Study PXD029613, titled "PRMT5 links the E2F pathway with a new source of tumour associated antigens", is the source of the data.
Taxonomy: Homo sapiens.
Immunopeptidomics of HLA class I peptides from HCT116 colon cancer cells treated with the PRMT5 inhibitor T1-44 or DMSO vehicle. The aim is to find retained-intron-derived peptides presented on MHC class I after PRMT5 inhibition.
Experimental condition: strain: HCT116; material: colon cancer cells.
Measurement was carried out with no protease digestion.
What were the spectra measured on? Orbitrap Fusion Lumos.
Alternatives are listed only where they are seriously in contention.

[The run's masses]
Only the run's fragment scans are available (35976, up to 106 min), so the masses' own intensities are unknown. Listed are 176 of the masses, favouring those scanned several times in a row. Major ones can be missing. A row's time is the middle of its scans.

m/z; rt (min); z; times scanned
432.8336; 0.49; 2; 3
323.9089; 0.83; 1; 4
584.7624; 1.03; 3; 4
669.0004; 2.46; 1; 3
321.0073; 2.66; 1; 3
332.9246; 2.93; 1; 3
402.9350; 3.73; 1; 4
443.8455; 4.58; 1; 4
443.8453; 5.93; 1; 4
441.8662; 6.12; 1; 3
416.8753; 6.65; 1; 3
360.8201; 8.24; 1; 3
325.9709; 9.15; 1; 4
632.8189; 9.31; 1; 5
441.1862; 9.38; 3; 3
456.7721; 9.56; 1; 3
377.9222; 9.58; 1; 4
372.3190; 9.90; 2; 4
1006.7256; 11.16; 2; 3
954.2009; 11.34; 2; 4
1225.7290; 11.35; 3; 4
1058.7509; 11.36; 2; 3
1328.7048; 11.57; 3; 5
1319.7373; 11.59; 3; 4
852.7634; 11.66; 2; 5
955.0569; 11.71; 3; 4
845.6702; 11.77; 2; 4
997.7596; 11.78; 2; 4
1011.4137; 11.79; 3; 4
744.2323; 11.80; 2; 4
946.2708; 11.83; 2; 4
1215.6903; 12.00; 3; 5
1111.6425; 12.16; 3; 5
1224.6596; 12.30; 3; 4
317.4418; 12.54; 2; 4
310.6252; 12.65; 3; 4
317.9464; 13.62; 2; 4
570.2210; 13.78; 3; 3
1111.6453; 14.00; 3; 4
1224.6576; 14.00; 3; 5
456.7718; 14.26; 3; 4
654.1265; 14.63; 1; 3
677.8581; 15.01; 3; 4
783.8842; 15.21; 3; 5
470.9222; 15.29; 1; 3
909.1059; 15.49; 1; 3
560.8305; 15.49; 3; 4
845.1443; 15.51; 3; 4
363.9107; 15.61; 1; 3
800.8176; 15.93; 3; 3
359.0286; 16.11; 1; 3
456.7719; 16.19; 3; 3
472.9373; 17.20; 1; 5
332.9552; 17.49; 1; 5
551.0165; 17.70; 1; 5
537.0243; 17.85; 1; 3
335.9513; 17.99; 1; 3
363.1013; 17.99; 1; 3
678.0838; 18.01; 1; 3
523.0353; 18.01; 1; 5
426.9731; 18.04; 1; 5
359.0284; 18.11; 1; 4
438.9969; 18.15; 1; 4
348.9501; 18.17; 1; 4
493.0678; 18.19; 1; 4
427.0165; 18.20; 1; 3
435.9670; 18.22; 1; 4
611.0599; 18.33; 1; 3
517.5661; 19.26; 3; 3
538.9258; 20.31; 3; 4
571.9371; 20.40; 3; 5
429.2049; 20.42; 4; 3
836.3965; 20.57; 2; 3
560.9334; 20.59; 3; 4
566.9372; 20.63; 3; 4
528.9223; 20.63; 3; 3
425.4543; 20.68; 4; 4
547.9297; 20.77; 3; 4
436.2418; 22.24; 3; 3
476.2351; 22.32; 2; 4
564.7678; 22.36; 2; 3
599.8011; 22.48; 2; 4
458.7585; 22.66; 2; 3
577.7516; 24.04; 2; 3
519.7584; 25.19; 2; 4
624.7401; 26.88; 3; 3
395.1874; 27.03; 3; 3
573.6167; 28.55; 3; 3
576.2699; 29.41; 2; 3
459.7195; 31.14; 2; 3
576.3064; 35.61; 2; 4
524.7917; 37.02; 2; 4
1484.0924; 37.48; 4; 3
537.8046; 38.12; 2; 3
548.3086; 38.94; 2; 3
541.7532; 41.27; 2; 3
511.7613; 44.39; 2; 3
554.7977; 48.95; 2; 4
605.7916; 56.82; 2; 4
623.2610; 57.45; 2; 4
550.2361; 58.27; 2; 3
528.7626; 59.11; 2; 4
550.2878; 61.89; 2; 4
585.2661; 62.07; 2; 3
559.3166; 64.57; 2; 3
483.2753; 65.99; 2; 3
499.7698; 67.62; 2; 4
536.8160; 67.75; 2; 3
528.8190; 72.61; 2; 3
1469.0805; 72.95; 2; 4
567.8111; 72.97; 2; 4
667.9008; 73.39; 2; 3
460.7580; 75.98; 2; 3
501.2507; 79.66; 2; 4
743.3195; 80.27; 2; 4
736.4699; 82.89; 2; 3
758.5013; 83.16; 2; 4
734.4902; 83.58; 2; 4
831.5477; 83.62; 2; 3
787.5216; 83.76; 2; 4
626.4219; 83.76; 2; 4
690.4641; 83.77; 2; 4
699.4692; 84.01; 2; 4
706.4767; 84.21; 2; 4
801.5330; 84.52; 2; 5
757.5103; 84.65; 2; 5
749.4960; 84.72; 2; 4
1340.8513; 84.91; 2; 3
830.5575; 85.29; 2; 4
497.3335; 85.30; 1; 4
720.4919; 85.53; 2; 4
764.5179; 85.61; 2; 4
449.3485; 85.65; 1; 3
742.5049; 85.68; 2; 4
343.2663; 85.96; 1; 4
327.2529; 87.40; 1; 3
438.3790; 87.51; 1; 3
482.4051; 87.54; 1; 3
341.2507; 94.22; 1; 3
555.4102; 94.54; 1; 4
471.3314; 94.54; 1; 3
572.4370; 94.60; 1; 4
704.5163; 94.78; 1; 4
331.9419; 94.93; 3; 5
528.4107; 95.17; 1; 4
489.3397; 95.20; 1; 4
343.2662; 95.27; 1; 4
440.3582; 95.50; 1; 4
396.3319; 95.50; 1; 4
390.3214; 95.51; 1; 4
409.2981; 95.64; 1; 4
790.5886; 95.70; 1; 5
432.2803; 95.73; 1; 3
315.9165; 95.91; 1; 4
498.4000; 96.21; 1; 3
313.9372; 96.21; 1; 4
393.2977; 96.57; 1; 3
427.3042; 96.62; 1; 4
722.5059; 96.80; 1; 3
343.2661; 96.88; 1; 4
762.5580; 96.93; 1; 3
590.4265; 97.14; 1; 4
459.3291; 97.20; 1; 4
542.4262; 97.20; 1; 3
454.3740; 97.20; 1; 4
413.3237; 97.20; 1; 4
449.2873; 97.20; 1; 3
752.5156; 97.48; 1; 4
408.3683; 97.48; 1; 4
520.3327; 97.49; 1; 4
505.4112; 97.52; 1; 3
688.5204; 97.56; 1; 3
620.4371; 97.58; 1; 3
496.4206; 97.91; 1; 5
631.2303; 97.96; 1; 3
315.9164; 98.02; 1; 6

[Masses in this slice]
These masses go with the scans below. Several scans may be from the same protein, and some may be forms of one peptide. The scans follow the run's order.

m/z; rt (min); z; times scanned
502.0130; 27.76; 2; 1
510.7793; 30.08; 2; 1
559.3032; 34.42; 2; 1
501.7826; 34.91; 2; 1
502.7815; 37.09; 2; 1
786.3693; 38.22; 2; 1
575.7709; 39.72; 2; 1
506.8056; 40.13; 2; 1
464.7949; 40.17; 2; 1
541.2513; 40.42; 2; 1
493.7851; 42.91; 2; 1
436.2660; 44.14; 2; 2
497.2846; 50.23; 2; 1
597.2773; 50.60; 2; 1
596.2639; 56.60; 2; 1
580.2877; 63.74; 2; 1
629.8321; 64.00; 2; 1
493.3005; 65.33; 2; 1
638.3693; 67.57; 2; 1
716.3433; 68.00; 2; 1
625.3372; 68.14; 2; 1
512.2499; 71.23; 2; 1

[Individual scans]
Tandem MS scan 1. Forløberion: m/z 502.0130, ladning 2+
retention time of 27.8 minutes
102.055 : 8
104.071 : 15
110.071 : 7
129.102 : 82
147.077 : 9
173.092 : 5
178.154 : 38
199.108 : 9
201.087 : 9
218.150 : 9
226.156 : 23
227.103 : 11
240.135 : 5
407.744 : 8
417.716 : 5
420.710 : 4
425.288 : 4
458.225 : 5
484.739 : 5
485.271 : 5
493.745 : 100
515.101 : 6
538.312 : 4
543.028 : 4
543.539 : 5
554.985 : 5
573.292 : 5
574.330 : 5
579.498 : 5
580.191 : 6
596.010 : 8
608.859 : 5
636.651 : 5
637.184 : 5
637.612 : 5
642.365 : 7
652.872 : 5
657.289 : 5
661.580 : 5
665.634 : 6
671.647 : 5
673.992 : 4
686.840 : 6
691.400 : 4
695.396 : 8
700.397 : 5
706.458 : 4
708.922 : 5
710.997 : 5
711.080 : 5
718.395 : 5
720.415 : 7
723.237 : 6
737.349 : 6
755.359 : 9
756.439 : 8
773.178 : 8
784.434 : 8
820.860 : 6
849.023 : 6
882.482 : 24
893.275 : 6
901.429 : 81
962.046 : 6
Peak identities: nothing assigned
Peptide call: not identified

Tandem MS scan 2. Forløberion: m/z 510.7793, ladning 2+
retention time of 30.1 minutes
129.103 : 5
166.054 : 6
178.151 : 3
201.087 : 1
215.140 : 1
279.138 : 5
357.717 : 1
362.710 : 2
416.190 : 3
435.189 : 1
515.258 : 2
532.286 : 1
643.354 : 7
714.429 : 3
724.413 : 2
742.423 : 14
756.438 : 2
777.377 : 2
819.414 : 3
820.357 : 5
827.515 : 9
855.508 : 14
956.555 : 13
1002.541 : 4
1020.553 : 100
Peak identities: 1020.553: precursor, 742.423: b7, 855.508: b8, 827.515: a8, 643.354: b6, 166.054: y1, 279.138: y2, 714.429: a7, 416.190: b4, 724.413: b7-H2O, 362.710: b7-H2O++, 515.258: b5, 215.140: y2-CH4SO
Peptide call: SRGDVKVIM(+15.99), 99%
Source protein: 26S proteasome regulatory subunit 4 (PSMC1, P62191)

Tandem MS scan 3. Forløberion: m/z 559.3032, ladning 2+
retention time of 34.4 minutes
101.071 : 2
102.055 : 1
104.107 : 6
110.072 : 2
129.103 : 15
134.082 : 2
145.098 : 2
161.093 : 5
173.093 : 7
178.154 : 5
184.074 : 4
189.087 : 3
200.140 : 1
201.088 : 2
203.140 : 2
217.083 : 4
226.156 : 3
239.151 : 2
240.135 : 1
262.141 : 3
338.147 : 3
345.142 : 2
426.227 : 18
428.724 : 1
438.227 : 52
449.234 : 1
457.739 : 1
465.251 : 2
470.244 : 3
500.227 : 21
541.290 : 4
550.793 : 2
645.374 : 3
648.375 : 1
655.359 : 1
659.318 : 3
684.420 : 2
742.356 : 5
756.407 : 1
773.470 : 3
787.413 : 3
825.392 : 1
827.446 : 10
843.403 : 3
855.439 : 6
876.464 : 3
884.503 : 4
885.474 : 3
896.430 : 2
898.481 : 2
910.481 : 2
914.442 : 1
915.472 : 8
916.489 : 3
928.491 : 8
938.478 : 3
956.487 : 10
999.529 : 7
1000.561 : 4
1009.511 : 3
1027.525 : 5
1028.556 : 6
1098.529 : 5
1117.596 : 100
Peak identities: 915.472: b7, 1028.556: b8, 217.083: b2, 884.503: y7-NH3, 1000.561: a8, 189.087: a2, 645.374: y5, 773.470: y6, 659.318: b5, 787.413: b6, 203.140: y2, 101.071: immonium Q, 345.142: b3, 550.793: precursor-NH3++, 449.234: b7-H2O++, 102.055: immonium E
Peptide call: SEQKWKQLA, 90%
Source protein: Coatomer subunit beta' (COPB2, P35606)

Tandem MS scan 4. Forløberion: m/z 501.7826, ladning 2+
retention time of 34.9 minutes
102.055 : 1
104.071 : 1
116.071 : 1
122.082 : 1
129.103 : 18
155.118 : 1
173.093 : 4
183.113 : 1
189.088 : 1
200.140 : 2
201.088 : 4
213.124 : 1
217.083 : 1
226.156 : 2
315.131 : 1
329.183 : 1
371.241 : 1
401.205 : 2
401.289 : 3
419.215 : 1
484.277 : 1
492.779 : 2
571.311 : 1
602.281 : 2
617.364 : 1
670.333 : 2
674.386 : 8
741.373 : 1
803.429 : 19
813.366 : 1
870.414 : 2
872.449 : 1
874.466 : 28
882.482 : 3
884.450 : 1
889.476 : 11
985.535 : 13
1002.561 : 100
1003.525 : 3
Peak identities: 1002.561: precursor, 874.466: y8, 803.429: y7, 674.386: y6, 401.289: y3, 200.140: b2, 602.281: b6, 492.779: precursor-H2O++, 617.364: y5, 329.183: b3, 102.055: immonium E, 183.113: b2-NH3
Peptide call: KAEGSEIRL, 99%
Source protein: Protein disulfide-isomerase (P4HB, P07237)

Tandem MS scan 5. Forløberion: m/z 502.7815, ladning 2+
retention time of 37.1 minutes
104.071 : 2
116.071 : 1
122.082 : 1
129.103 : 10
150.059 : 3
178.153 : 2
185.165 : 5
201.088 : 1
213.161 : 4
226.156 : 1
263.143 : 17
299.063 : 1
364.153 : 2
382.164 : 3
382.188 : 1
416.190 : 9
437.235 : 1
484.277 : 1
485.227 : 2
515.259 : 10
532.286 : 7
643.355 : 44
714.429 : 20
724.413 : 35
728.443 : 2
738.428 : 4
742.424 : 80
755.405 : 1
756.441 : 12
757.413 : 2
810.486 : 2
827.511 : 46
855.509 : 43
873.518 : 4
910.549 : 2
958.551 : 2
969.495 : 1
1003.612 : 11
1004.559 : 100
Relative to scan 2, the neutral mass is about 16.00 Da lighter. The peaks in common include that scan's b4, b5, b6, b7 and b8. Shifted by that mass: scan 2's y1 to 150.059, y2 to 263.143.
Peak identities: 1004.559: precursor, 742.424: b7, 827.511: a8, 643.355: b6, 855.509: b8, 724.413: b7-H2O, 714.429: a7, 263.143: y2, 515.259: b5, 416.190: b4, 185.165: int VI-CO, 213.161: int VI, 150.059: y1
Peptide call: SRGDVKVIM, 99%
Source protein: 26S proteasome regulatory subunit 4 (PSMC1, P62191)

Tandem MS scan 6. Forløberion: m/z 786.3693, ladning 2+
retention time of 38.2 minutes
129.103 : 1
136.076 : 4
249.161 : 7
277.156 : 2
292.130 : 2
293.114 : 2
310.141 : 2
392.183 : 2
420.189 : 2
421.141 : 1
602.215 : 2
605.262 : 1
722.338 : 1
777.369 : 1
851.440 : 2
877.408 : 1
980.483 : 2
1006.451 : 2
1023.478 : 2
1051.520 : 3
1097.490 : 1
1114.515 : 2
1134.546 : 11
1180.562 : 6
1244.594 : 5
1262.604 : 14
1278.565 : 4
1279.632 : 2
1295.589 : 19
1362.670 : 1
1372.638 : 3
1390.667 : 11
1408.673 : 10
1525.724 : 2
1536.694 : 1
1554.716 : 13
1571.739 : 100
Peak identities: 1571.739: precursor, 1295.589: y10, 1262.604: b10, 1134.546: b9, 1390.667: b11, 1408.673: y11, 249.161: a2, 1180.562: y9, 1244.594: b10-H2O, 136.076: immonium Y, 1278.565: y10-NH3, 1051.520: y8, 980.483: y7, 293.114: y2-NH3, 277.156: b2, 292.130: y2-H2O, 1006.451: b8, 851.440: y6, 310.141: y2, 392.183: b3, 420.189: y3-H2O, 777.369: precursor-H2O++, 877.408: b7, 1362.670: a11
Peptide call: YLDEAEREKQQY, 99%
Source protein: SWI/SNF-related matrix-associated actin-dependent regulator of chromatin subfamily E member 1-related (HMG20B, Q9P0W2)

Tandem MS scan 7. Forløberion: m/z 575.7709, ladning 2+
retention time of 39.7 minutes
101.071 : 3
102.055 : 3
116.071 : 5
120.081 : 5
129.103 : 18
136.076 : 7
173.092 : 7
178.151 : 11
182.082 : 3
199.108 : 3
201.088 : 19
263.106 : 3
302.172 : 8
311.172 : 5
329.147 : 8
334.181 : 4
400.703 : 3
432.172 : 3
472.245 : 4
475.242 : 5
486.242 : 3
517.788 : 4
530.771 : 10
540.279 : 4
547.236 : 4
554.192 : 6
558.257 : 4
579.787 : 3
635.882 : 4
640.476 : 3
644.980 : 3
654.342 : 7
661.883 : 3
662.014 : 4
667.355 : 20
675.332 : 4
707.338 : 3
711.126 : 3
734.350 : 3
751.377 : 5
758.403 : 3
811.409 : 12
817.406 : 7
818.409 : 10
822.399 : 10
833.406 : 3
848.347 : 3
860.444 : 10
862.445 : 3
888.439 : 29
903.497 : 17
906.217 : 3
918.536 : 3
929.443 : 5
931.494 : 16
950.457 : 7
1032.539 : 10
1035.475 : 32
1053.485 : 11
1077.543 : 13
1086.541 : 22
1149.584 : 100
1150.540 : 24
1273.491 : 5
Peak identities: 1035.475: b8, 888.439: b7, 1150.540: precursor, 201.088: b2, 822.399: y6, 860.444: a7, 329.147: b3, 173.092: a2, 950.457: y7, 120.081: immonium F, 751.377: b6, 116.071: y1, 675.332: y5, 547.236: y4, 263.106: y2, 199.108: y2-CH4SO, 734.350: b6-NH3, 432.172: int FHM(+15.99), 758.403: y6-CH4SO, 102.055: immonium E, 101.071: immonium Q
Peptide call: AEQFKFHM(+15.99)P, 99%
Source protein: Spindle and kinetochore-associated protein 2 (SKA2, Q8WVK7)

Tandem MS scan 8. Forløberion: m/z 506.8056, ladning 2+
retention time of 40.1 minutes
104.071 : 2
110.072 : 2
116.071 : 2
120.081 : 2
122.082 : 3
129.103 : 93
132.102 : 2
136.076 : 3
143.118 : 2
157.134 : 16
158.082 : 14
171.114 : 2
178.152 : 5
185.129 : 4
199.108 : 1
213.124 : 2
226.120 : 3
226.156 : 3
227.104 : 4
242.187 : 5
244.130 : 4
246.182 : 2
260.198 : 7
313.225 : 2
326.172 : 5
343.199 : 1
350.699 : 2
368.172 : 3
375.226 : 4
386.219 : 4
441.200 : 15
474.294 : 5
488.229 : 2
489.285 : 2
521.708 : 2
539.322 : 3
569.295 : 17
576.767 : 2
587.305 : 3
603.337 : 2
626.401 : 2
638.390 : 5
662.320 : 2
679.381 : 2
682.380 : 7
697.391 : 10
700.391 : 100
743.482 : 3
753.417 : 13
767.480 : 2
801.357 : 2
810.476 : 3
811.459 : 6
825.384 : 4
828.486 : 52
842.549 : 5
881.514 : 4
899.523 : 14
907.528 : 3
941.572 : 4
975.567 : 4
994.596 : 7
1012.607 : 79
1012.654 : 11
Peak identities: 700.391: y6, 1012.607: precursor, 828.486: y7, 569.295: int PEVDK, 157.134: a2, 441.200: int PEVD, 753.417: b7, 260.198: y2, 682.380: y6-H2O, 811.459: y7-NH3, 638.390: b6, 326.172: int PEV, 242.187: y2-H2O, 474.294: y4, 185.129: b2, 375.226: y3, 941.572: y8, 881.514: b8, 810.476: y7-H2O, 539.322: b5, 132.102: y1, 350.699: y6++, 313.225: b3, 603.337: y5, 343.199: int VDK
Peptide call: ALKPEVDKL, 99%
Source protein: Catenin alpha-1 (CTNNA1, P35221)

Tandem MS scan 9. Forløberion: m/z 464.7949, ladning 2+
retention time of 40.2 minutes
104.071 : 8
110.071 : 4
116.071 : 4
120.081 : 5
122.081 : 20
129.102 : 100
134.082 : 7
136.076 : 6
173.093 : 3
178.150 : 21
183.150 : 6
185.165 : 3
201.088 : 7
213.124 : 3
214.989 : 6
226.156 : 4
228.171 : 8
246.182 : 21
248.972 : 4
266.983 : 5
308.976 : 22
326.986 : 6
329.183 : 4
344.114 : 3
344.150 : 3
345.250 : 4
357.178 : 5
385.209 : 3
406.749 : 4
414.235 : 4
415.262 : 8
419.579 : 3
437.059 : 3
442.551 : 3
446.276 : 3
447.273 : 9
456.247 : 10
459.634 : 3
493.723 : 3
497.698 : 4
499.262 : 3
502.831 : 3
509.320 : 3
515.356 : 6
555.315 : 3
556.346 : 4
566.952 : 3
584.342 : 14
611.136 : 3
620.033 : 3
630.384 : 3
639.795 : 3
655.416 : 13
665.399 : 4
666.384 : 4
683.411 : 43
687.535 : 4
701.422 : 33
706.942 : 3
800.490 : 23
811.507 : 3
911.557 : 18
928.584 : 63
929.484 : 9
Peak identities: 928.584: precursor, 683.411: b7, 701.422: y7, 800.490: y8, 246.182: y2, 584.342: b6, 655.416: a7, 228.171: b2, 515.356: y5, 357.178: int ADGL, 666.384: b7-NH3, 414.235: b4, 665.399: b7-H2O, 345.250: y3, 556.346: a6, 385.209: int DGLV, 630.384: y6, 811.507: b8
Peptide call: KVADGLVKV, 99%
Source protein: Dynactin subunit 3 (DCTN3, O75935)

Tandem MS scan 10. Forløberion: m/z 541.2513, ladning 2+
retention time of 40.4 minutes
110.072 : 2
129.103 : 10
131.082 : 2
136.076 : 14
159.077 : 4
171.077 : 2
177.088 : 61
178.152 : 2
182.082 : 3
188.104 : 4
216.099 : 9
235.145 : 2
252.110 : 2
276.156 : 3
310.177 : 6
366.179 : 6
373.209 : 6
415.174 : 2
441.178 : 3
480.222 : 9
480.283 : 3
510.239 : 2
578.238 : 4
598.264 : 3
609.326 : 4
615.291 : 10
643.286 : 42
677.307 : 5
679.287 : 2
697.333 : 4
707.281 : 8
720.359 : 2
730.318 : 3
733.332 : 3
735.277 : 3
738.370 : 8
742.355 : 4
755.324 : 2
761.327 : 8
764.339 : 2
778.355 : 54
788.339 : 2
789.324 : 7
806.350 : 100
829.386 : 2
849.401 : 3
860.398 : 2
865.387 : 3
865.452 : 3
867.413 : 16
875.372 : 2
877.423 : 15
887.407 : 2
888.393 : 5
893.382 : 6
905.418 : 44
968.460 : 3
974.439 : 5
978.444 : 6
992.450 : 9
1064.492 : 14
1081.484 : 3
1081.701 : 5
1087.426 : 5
Peak identities: 806.350: b6, 177.088: y2, 778.355: a6, 905.418: b7, 643.286: b5, 877.423: a7, 136.076: immonium Y, 615.291: a5, 480.222: b4, 992.450: b8, 789.324: b6-NH3, 366.179: b3, 888.393: b7-NH3, 974.439: b8-H2O, 578.238: int HNYY, 159.077: y2-H2O, 441.178: int NYY, 276.156: y3, 415.174: int HNY, 788.339: b6-H2O, 252.110: int HN, 110.072: immonium H, 887.407: b7-H2O
Peptide call: VEHNYYVSA, 99%
Source protein: Discoidin, CUB and LCCL domain-containing protein 2 (DCBLD2, Q96PD2)
Further peaks fit a co-eluting peptide: NTEEEGLKY, charge 2, m/z 541.75; its peaks: 182.082: y1, 216.099: b2, 310.177: y2, 480.283: y4, 609.326: y5, 738.370: y6, 867.413: y7, 968.460: y8

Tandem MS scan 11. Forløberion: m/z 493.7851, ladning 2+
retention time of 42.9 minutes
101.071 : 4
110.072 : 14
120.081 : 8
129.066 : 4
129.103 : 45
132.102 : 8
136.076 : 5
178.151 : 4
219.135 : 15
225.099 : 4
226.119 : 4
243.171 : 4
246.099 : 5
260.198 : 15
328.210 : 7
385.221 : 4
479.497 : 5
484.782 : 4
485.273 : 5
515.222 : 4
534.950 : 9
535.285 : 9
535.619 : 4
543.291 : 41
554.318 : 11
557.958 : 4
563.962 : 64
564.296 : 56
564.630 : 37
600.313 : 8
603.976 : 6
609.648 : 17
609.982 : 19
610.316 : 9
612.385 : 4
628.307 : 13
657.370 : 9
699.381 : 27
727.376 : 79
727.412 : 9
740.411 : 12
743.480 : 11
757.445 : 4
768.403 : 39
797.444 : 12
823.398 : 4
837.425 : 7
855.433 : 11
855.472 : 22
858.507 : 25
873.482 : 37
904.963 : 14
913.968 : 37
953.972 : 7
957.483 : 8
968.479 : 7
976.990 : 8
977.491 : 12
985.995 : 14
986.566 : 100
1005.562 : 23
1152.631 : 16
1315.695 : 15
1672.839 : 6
Peak identities: 986.566: precursor, 727.376: b7, 699.381: a7, 858.507: y7, 855.472: b8, 260.198: y2, 628.307: b6, 743.480: y6, 132.102: y1, 600.313: a6, 485.273: precursor-NH3++, 484.782: precursor-H2O++, 515.222: b5, 129.066: b2, 243.171: y2-NH3, 101.071: a2
Peptide call: GADDRLVKI, 99%
Source protein: Coatomer subunit beta' (COPB2, P35606)

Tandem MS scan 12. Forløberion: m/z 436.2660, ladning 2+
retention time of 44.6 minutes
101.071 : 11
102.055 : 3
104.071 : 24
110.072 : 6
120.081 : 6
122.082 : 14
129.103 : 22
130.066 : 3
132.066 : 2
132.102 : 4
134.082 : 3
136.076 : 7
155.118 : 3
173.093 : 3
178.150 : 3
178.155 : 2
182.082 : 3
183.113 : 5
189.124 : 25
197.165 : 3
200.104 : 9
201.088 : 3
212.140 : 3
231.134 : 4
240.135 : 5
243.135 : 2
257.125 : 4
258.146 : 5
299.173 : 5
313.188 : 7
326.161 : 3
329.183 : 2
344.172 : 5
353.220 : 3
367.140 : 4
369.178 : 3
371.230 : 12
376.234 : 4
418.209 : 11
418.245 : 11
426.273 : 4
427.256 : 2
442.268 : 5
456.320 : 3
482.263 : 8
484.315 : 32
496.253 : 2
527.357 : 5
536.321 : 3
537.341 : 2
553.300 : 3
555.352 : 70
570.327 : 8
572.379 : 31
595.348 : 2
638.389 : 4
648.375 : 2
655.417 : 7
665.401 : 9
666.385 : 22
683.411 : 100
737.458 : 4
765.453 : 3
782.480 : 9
Peak identities: 683.411: b6, 555.352: b5, 484.315: b4, 189.124: y2, 666.385: b6-NH3, 371.230: b3, 101.071: immonium Q, 665.401: b6-H2O, 782.480: b7, 200.104: int AQ, 313.188: int LAQ, 655.417: a6, 527.357: a5, 258.146: b2, 299.173: y3-H2O, 240.135: b2-H2O, 426.273: int ILAQ, 765.453: b7-NH3, 456.320: a4, 353.220: b3-H2O, 102.055: immonium E, 427.256: int EILA, 537.341: b5-H2O, 243.135: int EI
Peptide call: KEILAQVA, 95%
Source protein: SWI/SNF-related matrix-associated actin-dependent regulator of chromatin subfamily E member 1-related (HMG20B, Q9P0W2)

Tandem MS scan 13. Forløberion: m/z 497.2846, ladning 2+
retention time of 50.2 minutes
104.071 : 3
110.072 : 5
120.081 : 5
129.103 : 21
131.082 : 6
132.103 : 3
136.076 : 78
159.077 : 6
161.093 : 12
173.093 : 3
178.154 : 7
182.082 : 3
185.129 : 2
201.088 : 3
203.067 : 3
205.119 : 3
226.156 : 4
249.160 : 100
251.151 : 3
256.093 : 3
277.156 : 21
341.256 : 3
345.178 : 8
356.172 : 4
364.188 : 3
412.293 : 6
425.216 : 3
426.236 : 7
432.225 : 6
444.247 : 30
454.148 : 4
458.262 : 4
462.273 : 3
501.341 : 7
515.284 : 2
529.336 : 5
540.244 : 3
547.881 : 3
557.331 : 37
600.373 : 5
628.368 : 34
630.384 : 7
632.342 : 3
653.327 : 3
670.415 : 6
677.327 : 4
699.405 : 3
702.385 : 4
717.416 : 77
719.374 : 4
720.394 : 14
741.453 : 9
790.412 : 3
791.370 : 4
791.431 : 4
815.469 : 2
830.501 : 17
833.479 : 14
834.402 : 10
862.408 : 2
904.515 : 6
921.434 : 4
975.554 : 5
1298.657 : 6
Peak identities: 249.160: a2, 136.076: immonium Y, 717.416: y7, 444.247: b8-NH3++, 277.156: b2, 830.501: y8, 720.394: b6, 833.479: b7, 161.093: y2, 345.178: int SEK, 501.341: y5, 630.384: y6, 412.293: int KVLA, 904.515: b8, 702.385: b6-H2O, 458.262: int LSEK, 364.188: b3, 341.256: int KVL, 699.405: y7-H2O, 185.129: int LA, 815.469: b7-H2O
Peptide call: YLSEKVLAA, 99%
Source protein: Coatomer subunit beta' (COPB2, P35606)

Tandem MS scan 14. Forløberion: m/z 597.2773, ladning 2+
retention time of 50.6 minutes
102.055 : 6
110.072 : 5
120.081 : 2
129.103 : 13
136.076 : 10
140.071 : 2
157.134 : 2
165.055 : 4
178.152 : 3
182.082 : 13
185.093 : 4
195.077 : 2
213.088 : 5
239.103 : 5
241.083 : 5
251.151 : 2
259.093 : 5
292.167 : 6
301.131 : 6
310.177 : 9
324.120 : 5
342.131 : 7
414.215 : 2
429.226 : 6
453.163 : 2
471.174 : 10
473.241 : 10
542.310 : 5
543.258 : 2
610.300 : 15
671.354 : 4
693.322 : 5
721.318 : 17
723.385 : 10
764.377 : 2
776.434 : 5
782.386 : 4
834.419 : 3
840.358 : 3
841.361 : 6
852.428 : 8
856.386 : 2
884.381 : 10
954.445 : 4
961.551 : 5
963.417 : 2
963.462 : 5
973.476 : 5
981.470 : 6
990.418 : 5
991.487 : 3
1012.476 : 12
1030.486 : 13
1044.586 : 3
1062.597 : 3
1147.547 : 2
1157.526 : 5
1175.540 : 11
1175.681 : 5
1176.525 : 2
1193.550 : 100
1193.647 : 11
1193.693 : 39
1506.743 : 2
Peak identities: 1193.550: precursor, 721.318: b6, 610.300: y4, 182.082: y1, 1012.476: b8, 471.174: b4, 473.241: y3, 723.385: y5, 136.076: immonium Y, 884.381: b7, 310.177: y2, 852.428: y6, 342.131: b3, 981.470: y7, 429.226: int HYK, 292.167: y2-H2O, 102.055: immonium E, 110.072: immonium H, 963.462: y7-H2O, 693.322: a6, 542.310: int LHYK, 324.120: b3-H2O, 213.088: b2, 185.093: a2, 834.419: y6-H2O, 453.163: b4-H2O, 543.258: int ELHY, 414.215: int LHY, 856.386: a7, 195.077: b2-H2O
Peptide call: (-17.03)-QTEELHYKY, 99%
Source protein: Zinc finger protein 322 (ZNF322, Q6U7Q0)

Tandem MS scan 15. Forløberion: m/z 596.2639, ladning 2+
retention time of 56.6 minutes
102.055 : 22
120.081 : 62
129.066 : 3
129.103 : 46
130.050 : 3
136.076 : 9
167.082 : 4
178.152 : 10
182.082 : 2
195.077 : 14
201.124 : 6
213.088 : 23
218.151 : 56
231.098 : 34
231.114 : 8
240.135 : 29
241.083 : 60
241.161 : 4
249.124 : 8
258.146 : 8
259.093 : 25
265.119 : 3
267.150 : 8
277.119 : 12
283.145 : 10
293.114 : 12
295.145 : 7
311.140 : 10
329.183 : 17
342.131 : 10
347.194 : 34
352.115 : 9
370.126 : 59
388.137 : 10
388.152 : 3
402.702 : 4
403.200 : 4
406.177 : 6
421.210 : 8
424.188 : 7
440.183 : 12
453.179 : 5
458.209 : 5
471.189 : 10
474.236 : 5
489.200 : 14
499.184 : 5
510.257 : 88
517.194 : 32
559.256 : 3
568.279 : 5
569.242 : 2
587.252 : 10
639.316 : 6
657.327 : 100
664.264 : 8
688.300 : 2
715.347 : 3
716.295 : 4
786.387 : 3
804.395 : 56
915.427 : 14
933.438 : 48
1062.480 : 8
Peak identities: 657.327: y5, 510.257: y4, 120.081: immonium F, 241.083: b2-H2O, 370.126: b3-H2O, 218.151: y2, 804.395: y6, 933.438: y7, 231.098: a2, 347.194: y3, 517.194: b4-H2O, 240.135: int EK-H2O, 259.093: b2, 102.055: a1, 329.183: y3-H2O, 915.427: y7-H2O, 440.183: int FYE, 293.114: int YE, 277.119: int EF, 388.137: b3, 587.252: int EFFY, 283.145: int FY-CO, 311.140: int FY, 136.076: immonium Y, 1062.480: y8, 258.146: int EK, 267.150: int FF-CO, 664.264: b5-H2O, 249.124: int EF-CO, 421.210: int YEK, 295.145: int FF, 424.188: int EFF, 406.177: int EFF-H2O, 639.316: y5-H2O, 201.124: y2-NH3, 458.209: int FFY, 568.279: int FYEK, 403.200: int YEK-H2O, 402.702: y6++, 786.387: y6-H2O, 265.119: int YE-CO
Peptide call: EEEFFYEKA, 99%
Source protein: BRCA2 and CDKN1A-interacting protein (BCCIP, Q9P287)

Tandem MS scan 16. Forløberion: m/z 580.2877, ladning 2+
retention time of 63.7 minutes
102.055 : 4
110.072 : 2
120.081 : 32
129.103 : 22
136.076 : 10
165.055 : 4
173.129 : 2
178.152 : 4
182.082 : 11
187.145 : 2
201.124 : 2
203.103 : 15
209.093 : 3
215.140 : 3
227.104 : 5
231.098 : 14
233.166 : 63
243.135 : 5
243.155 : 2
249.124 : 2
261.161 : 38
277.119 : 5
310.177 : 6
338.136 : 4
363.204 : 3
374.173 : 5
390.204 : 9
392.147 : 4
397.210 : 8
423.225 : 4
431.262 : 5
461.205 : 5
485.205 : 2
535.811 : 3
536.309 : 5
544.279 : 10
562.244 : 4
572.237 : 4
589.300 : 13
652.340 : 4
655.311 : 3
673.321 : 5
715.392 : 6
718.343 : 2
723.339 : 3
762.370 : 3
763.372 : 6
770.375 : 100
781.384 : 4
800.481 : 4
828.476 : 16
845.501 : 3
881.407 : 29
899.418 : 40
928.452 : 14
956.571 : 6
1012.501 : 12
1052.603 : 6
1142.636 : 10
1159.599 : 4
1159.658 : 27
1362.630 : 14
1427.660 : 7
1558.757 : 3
Peak identities: 770.375: y6, 233.166: a2, 899.418: y7, 261.161: b2, 120.081: immonium F, 881.407: y7-H2O, 589.300: int PEFSK, 1012.501: y8, 182.082: y1, 136.076: immonium Y, 544.279: y4, 390.204: b3, 397.210: y3, 763.372: b6, 310.177: y2, 374.173: int PEF, 673.321: y5, 277.119: int EF, 461.205: int PEFS, 243.135: int LE, 227.104: int EP, 102.055: immonium E, 363.204: int FSK, 215.140: int LE-CO, 209.093: int EP-H2O, 655.311: y5-H2O, 249.124: int EF-CO
Peptide call: FLEPEFSKY, 99%
Source protein: Discoidin, CUB and LCCL domain-containing protein 2 (DCBLD2, Q96PD2)

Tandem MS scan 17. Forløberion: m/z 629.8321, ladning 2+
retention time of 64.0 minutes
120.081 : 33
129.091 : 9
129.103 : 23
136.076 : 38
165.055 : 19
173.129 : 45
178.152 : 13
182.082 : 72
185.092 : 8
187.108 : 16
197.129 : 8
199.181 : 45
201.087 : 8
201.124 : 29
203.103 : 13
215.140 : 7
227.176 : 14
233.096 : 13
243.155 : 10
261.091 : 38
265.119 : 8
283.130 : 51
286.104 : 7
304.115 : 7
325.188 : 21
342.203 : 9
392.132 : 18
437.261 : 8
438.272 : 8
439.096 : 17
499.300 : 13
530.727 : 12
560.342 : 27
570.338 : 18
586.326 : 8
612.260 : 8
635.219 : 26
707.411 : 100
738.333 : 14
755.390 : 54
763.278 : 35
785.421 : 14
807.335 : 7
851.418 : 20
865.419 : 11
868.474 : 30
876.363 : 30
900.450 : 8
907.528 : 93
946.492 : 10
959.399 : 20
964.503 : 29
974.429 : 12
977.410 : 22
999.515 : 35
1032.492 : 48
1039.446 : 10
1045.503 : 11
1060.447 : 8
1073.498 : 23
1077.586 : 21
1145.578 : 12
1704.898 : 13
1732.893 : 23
Peak identities: 182.082: y1, 1032.492: y8, 199.181: a2, 136.076: immonium Y, 964.503: b8, 1077.586: b9, 227.176: b2, 1145.578: y9, 946.492: b8-H2O, 342.203: b3, 586.326: y4
Peptide call: LLDTTEKYLY, 99%
Source protein: Zinc finger protein 561 (ZNF561, Q8N587)

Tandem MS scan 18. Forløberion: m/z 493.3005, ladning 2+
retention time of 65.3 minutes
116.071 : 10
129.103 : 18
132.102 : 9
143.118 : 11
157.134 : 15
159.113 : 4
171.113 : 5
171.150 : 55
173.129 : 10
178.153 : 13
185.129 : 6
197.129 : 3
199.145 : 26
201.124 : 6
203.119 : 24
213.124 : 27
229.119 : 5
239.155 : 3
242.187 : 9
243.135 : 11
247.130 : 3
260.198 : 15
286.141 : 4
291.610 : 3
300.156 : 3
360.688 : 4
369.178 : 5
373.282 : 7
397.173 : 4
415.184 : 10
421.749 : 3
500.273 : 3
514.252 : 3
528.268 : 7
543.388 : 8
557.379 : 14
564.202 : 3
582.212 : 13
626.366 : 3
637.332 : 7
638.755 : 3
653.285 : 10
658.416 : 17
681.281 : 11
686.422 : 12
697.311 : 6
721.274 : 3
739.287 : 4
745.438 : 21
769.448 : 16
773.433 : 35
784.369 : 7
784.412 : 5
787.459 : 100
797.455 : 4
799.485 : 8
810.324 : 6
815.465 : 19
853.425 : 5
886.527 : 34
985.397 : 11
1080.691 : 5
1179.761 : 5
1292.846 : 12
Peak identities: 787.459: y7, 171.150: a2, 886.527: y8, 199.145: b2, 658.416: y6, 769.448: y7-H2O, 260.198: y2, 415.184: int EDGI, 132.102: y1, 242.187: y2-H2O, 543.388: y5, 373.282: y3, 286.141: int DGI
Peptide call: VVEDGILKL, 99%
Source protein: Catenin alpha-1 (CTNNA1, P35221)

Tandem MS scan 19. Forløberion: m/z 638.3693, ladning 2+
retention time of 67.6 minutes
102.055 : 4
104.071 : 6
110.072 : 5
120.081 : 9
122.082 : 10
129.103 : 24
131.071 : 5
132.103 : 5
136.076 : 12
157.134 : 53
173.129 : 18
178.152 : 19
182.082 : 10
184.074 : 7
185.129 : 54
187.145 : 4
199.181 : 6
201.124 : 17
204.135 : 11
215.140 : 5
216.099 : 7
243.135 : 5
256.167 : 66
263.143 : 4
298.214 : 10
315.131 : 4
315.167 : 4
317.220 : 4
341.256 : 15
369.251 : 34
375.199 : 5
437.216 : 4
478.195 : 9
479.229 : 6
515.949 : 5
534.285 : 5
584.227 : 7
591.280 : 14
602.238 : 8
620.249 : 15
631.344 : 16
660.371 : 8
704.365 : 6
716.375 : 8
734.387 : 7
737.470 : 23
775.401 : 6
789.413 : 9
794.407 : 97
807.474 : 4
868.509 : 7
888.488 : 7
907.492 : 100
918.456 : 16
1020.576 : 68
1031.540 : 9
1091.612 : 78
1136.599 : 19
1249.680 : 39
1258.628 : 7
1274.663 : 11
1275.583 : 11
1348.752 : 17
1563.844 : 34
Peak identities: 907.492: y8, 794.407: y7, 1091.612: y10, 1020.576: y9, 256.167: b3, 185.129: b2, 157.134: a2, 369.251: b4, 631.344: y6, 341.256: a4, 136.076: immonium Y, 204.135: y2, 298.214: int LAL, 478.195: int YNEA, 888.488: b8, 317.220: y3, 102.055: immonium E, 315.131: int NEA
Peptide call: ALALIYNEALKG, 99%
Source protein: Protein S100-A6 (S100A6, P06703)

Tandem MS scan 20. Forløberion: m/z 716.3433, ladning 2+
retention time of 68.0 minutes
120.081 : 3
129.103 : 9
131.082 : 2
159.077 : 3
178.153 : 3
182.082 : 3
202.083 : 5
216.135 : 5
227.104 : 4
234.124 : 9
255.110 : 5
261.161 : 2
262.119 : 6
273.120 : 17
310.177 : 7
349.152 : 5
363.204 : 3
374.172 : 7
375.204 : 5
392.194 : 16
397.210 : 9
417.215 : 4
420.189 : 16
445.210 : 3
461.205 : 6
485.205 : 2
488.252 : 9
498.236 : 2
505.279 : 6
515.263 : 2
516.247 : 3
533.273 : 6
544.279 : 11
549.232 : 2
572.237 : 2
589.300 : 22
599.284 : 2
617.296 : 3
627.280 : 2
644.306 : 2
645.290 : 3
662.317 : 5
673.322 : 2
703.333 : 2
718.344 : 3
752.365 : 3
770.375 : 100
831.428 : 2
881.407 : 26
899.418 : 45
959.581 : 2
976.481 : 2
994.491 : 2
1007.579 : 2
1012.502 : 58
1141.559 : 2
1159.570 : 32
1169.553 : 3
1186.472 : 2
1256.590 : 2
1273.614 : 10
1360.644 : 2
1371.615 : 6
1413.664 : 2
Against scan 16, the neutral mass is about 272.11 Da heavier. Recurring here: scan 16's y1, y2, y3, y4, y5, y6, y7 and y8. Shifted by that mass: scan 16's b2 to 533.273 (b5 here), b3 to 662.317 (b6 here).
Peak identities: 770.375: y6, 1012.502: y8, 899.418: y7, 1159.570: y9, 881.407: y7-H2O, 589.300: int PEFSK, 273.120: b3, 392.194: a4, 420.189: b4, 544.279: y4, 1273.614: y10, 234.124: int NF-CO, 397.210: y3, 310.177: y2, 374.172: int PEF, 533.273: b5, 262.119: int NF, 505.279: a5, 461.205: int PEFS, 255.110: b3-H2O, 216.135: int SK, 375.204: int NFL, 662.317: b6, 349.152: int SNF, 202.083: int SN, 227.104: int EP, 752.365: y6-H2O, 617.296: b11-NH3++, 645.290: b6-NH3, 516.247: b5-NH3, 120.081: immonium F, 159.077: b2, 363.204: int FSK, 182.082: y1, 261.161: int FL, 673.322: y5, 1360.644: y11, 131.082: a2, 1256.590: y10-NH3, 994.491: y8-H2O, 1141.559: y9-H2O, 515.263: b5-H2O, 498.236: y8-NH3++, 644.306: b6-H2O
Peptide call: ASNFLEPEFSKY, 99%
Source protein: Discoidin, CUB and LCCL domain-containing protein 2 (DCBLD2, Q96PD2)

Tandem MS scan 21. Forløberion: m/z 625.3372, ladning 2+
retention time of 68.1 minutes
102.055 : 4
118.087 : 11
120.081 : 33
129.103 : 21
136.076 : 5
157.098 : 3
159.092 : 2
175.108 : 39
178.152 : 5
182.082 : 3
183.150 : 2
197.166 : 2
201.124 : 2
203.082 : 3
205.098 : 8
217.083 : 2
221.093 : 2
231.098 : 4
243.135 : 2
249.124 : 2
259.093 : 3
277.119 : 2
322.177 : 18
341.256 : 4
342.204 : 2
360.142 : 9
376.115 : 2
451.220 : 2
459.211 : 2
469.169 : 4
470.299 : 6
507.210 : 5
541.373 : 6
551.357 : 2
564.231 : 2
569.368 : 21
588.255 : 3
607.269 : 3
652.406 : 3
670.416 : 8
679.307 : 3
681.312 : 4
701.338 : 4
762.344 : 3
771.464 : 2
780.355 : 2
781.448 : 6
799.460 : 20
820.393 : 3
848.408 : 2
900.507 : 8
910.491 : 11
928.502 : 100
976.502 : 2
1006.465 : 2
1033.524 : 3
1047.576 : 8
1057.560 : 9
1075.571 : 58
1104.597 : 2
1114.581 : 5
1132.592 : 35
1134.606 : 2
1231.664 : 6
Peak identities: 928.502: b8, 1075.571: b9, 175.108: y2, 1132.592: b10, 120.081: immonium F, 569.368: b5, 799.460: b7, 322.177: y3, 910.491: b8-H2O, 118.087: y1, 1057.560: b9-H2O, 360.142: int TEE, 1047.576: a9, 900.507: a8, 670.416: b6, 205.098: int FG, 470.299: b4, 541.373: a5, 781.448: b7-H2O, 1114.581: b10-H2O, 507.210: int TEEF, 102.055: immonium E, 681.312: y6, 341.256: b3, 231.098: int TE, 157.098: y2-H2O, 259.093: int EE, 652.406: b6-H2O, 342.204: int VLE, 771.464: a7, 249.124: int EF-CO, 451.220: y4, 277.119: int EF, 1104.597: a10, 201.124: int VT, 459.211: int EVTE, 243.135: int LE, 551.357: b5-H2O
Peptide call: KVLEVTEEFGV, 99%
Source protein: Importin-9 (IPO9, Q96P70)

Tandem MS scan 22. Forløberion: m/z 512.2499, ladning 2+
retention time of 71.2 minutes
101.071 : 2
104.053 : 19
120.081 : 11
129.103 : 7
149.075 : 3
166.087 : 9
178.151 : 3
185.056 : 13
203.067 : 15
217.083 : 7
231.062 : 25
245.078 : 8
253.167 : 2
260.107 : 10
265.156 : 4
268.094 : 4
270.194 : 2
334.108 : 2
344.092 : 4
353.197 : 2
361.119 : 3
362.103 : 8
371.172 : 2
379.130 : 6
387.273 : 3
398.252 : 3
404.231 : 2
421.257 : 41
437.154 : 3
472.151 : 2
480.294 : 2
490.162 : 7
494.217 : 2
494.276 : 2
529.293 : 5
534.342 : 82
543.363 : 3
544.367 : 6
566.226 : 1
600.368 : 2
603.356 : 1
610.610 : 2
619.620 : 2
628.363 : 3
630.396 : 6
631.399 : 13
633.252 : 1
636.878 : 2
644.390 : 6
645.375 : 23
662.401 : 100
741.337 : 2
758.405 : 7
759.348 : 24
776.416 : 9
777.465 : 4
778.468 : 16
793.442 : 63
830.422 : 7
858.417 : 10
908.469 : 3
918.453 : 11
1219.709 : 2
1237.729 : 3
Peak identities: 662.401: y5, 534.342: y4, 793.442: y6, 421.257: y3, 231.062: b2, 759.348: b6, 645.375: y5-NH3, 104.053: immonium M, 203.067: a2, 120.081: immonium F, 858.417: b7, 260.107: int MQ, 776.416: y6-NH3, 166.087: y1, 362.103: b3, 830.422: a7, 490.162: b4, 529.293: int MQIR, 265.156: y2, 344.092: b3-H2O, 908.469: y7, 398.252: int QIR, 101.071: immonium Q, 334.108: a3, 472.151: b4-H2O, 270.194: int IR, 404.231: y3-NH3, 371.172: b6-H2O++, 741.337: b6-H2O
Peptide call: DDMQIRVF, 99%
Source protein: Coatomer subunit beta' (COPB2, P35606)
Further peaks fit a co-eluting peptide: DEFSGVLRV, charge 2, m/z 511.27; its peaks: 245.078: b2, 387.273: y3, 543.363: y5, 630.396: y6, 777.465: y7

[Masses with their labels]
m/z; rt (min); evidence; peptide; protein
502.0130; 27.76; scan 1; unknown; -
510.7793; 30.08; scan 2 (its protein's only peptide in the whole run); SRGDVKVIM(+15.99); PSMC1 (rests on one peptide)
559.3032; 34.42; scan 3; SEQKWKQLA; COPB2
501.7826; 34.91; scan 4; KAEGSEIRL; P4HB
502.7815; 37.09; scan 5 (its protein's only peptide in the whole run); SRGDVKVIM; PSMC1 (rests on one peptide)
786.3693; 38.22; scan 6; YLDEAEREKQQY; HMG20B
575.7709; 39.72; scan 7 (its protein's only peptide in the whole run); AEQFKFHM(+15.99)P; SKA2 (rests on one peptide)
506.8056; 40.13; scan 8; ALKPEVDKL; CTNNA1
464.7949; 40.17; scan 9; KVADGLVKV; DCTN3
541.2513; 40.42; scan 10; VEHNYYVSA; DCBLD2
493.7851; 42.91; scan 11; GADDRLVKI; COPB2
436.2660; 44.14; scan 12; KEILAQVA; HMG20B
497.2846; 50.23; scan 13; YLSEKVLAA; COPB2
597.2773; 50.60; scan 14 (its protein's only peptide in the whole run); (-17.03)-QTEELHYKY; ZNF322 (rests on one peptide)
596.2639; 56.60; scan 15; EEEFFYEKA; BCCIP
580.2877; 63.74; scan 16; FLEPEFSKY; DCBLD2
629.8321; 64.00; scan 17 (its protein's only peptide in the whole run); LLDTTEKYLY; ZNF561 (rests on one peptide)
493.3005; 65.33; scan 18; VVEDGILKL; CTNNA1
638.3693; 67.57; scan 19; ALALIYNEALKG; S100A6
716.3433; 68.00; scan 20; ASNFLEPEFSKY; DCBLD2
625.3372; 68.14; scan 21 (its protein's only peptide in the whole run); KVLEVTEEFGV; IPO9 (rests on one peptide)
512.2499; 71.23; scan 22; DDMQIRVF; COPB2

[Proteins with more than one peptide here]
- Scans 3, 11, 13 and 22: 4 peptides of Coatomer subunit beta' (COPB2, P35606). These scans cover residues 77-84, 205-213, 490-498 and 666-674 of its 906 residues.
- Scans 6 and 12: 2 peptides of SWI/SNF-related matrix-associated actin-dependent regulator of chromatin subfamily E member 1-related (HMG20B, Q9P0W2). These scans cover residues 119-130 and 306-313 of its 317 residues.
- Scans 8 and 18: 2 peptides of Catenin alpha-1 (CTNNA1, P35221). These scans cover residues 156-164 and 179-187 of its 906 residues.
- Scans 10, 16 and 20: 3 peptides of Discoidin, CUB and LCCL domain-containing protein 2 (DCBLD2, Q96PD2). These scans cover residues 199-210 and 372-380 of its 775 residues.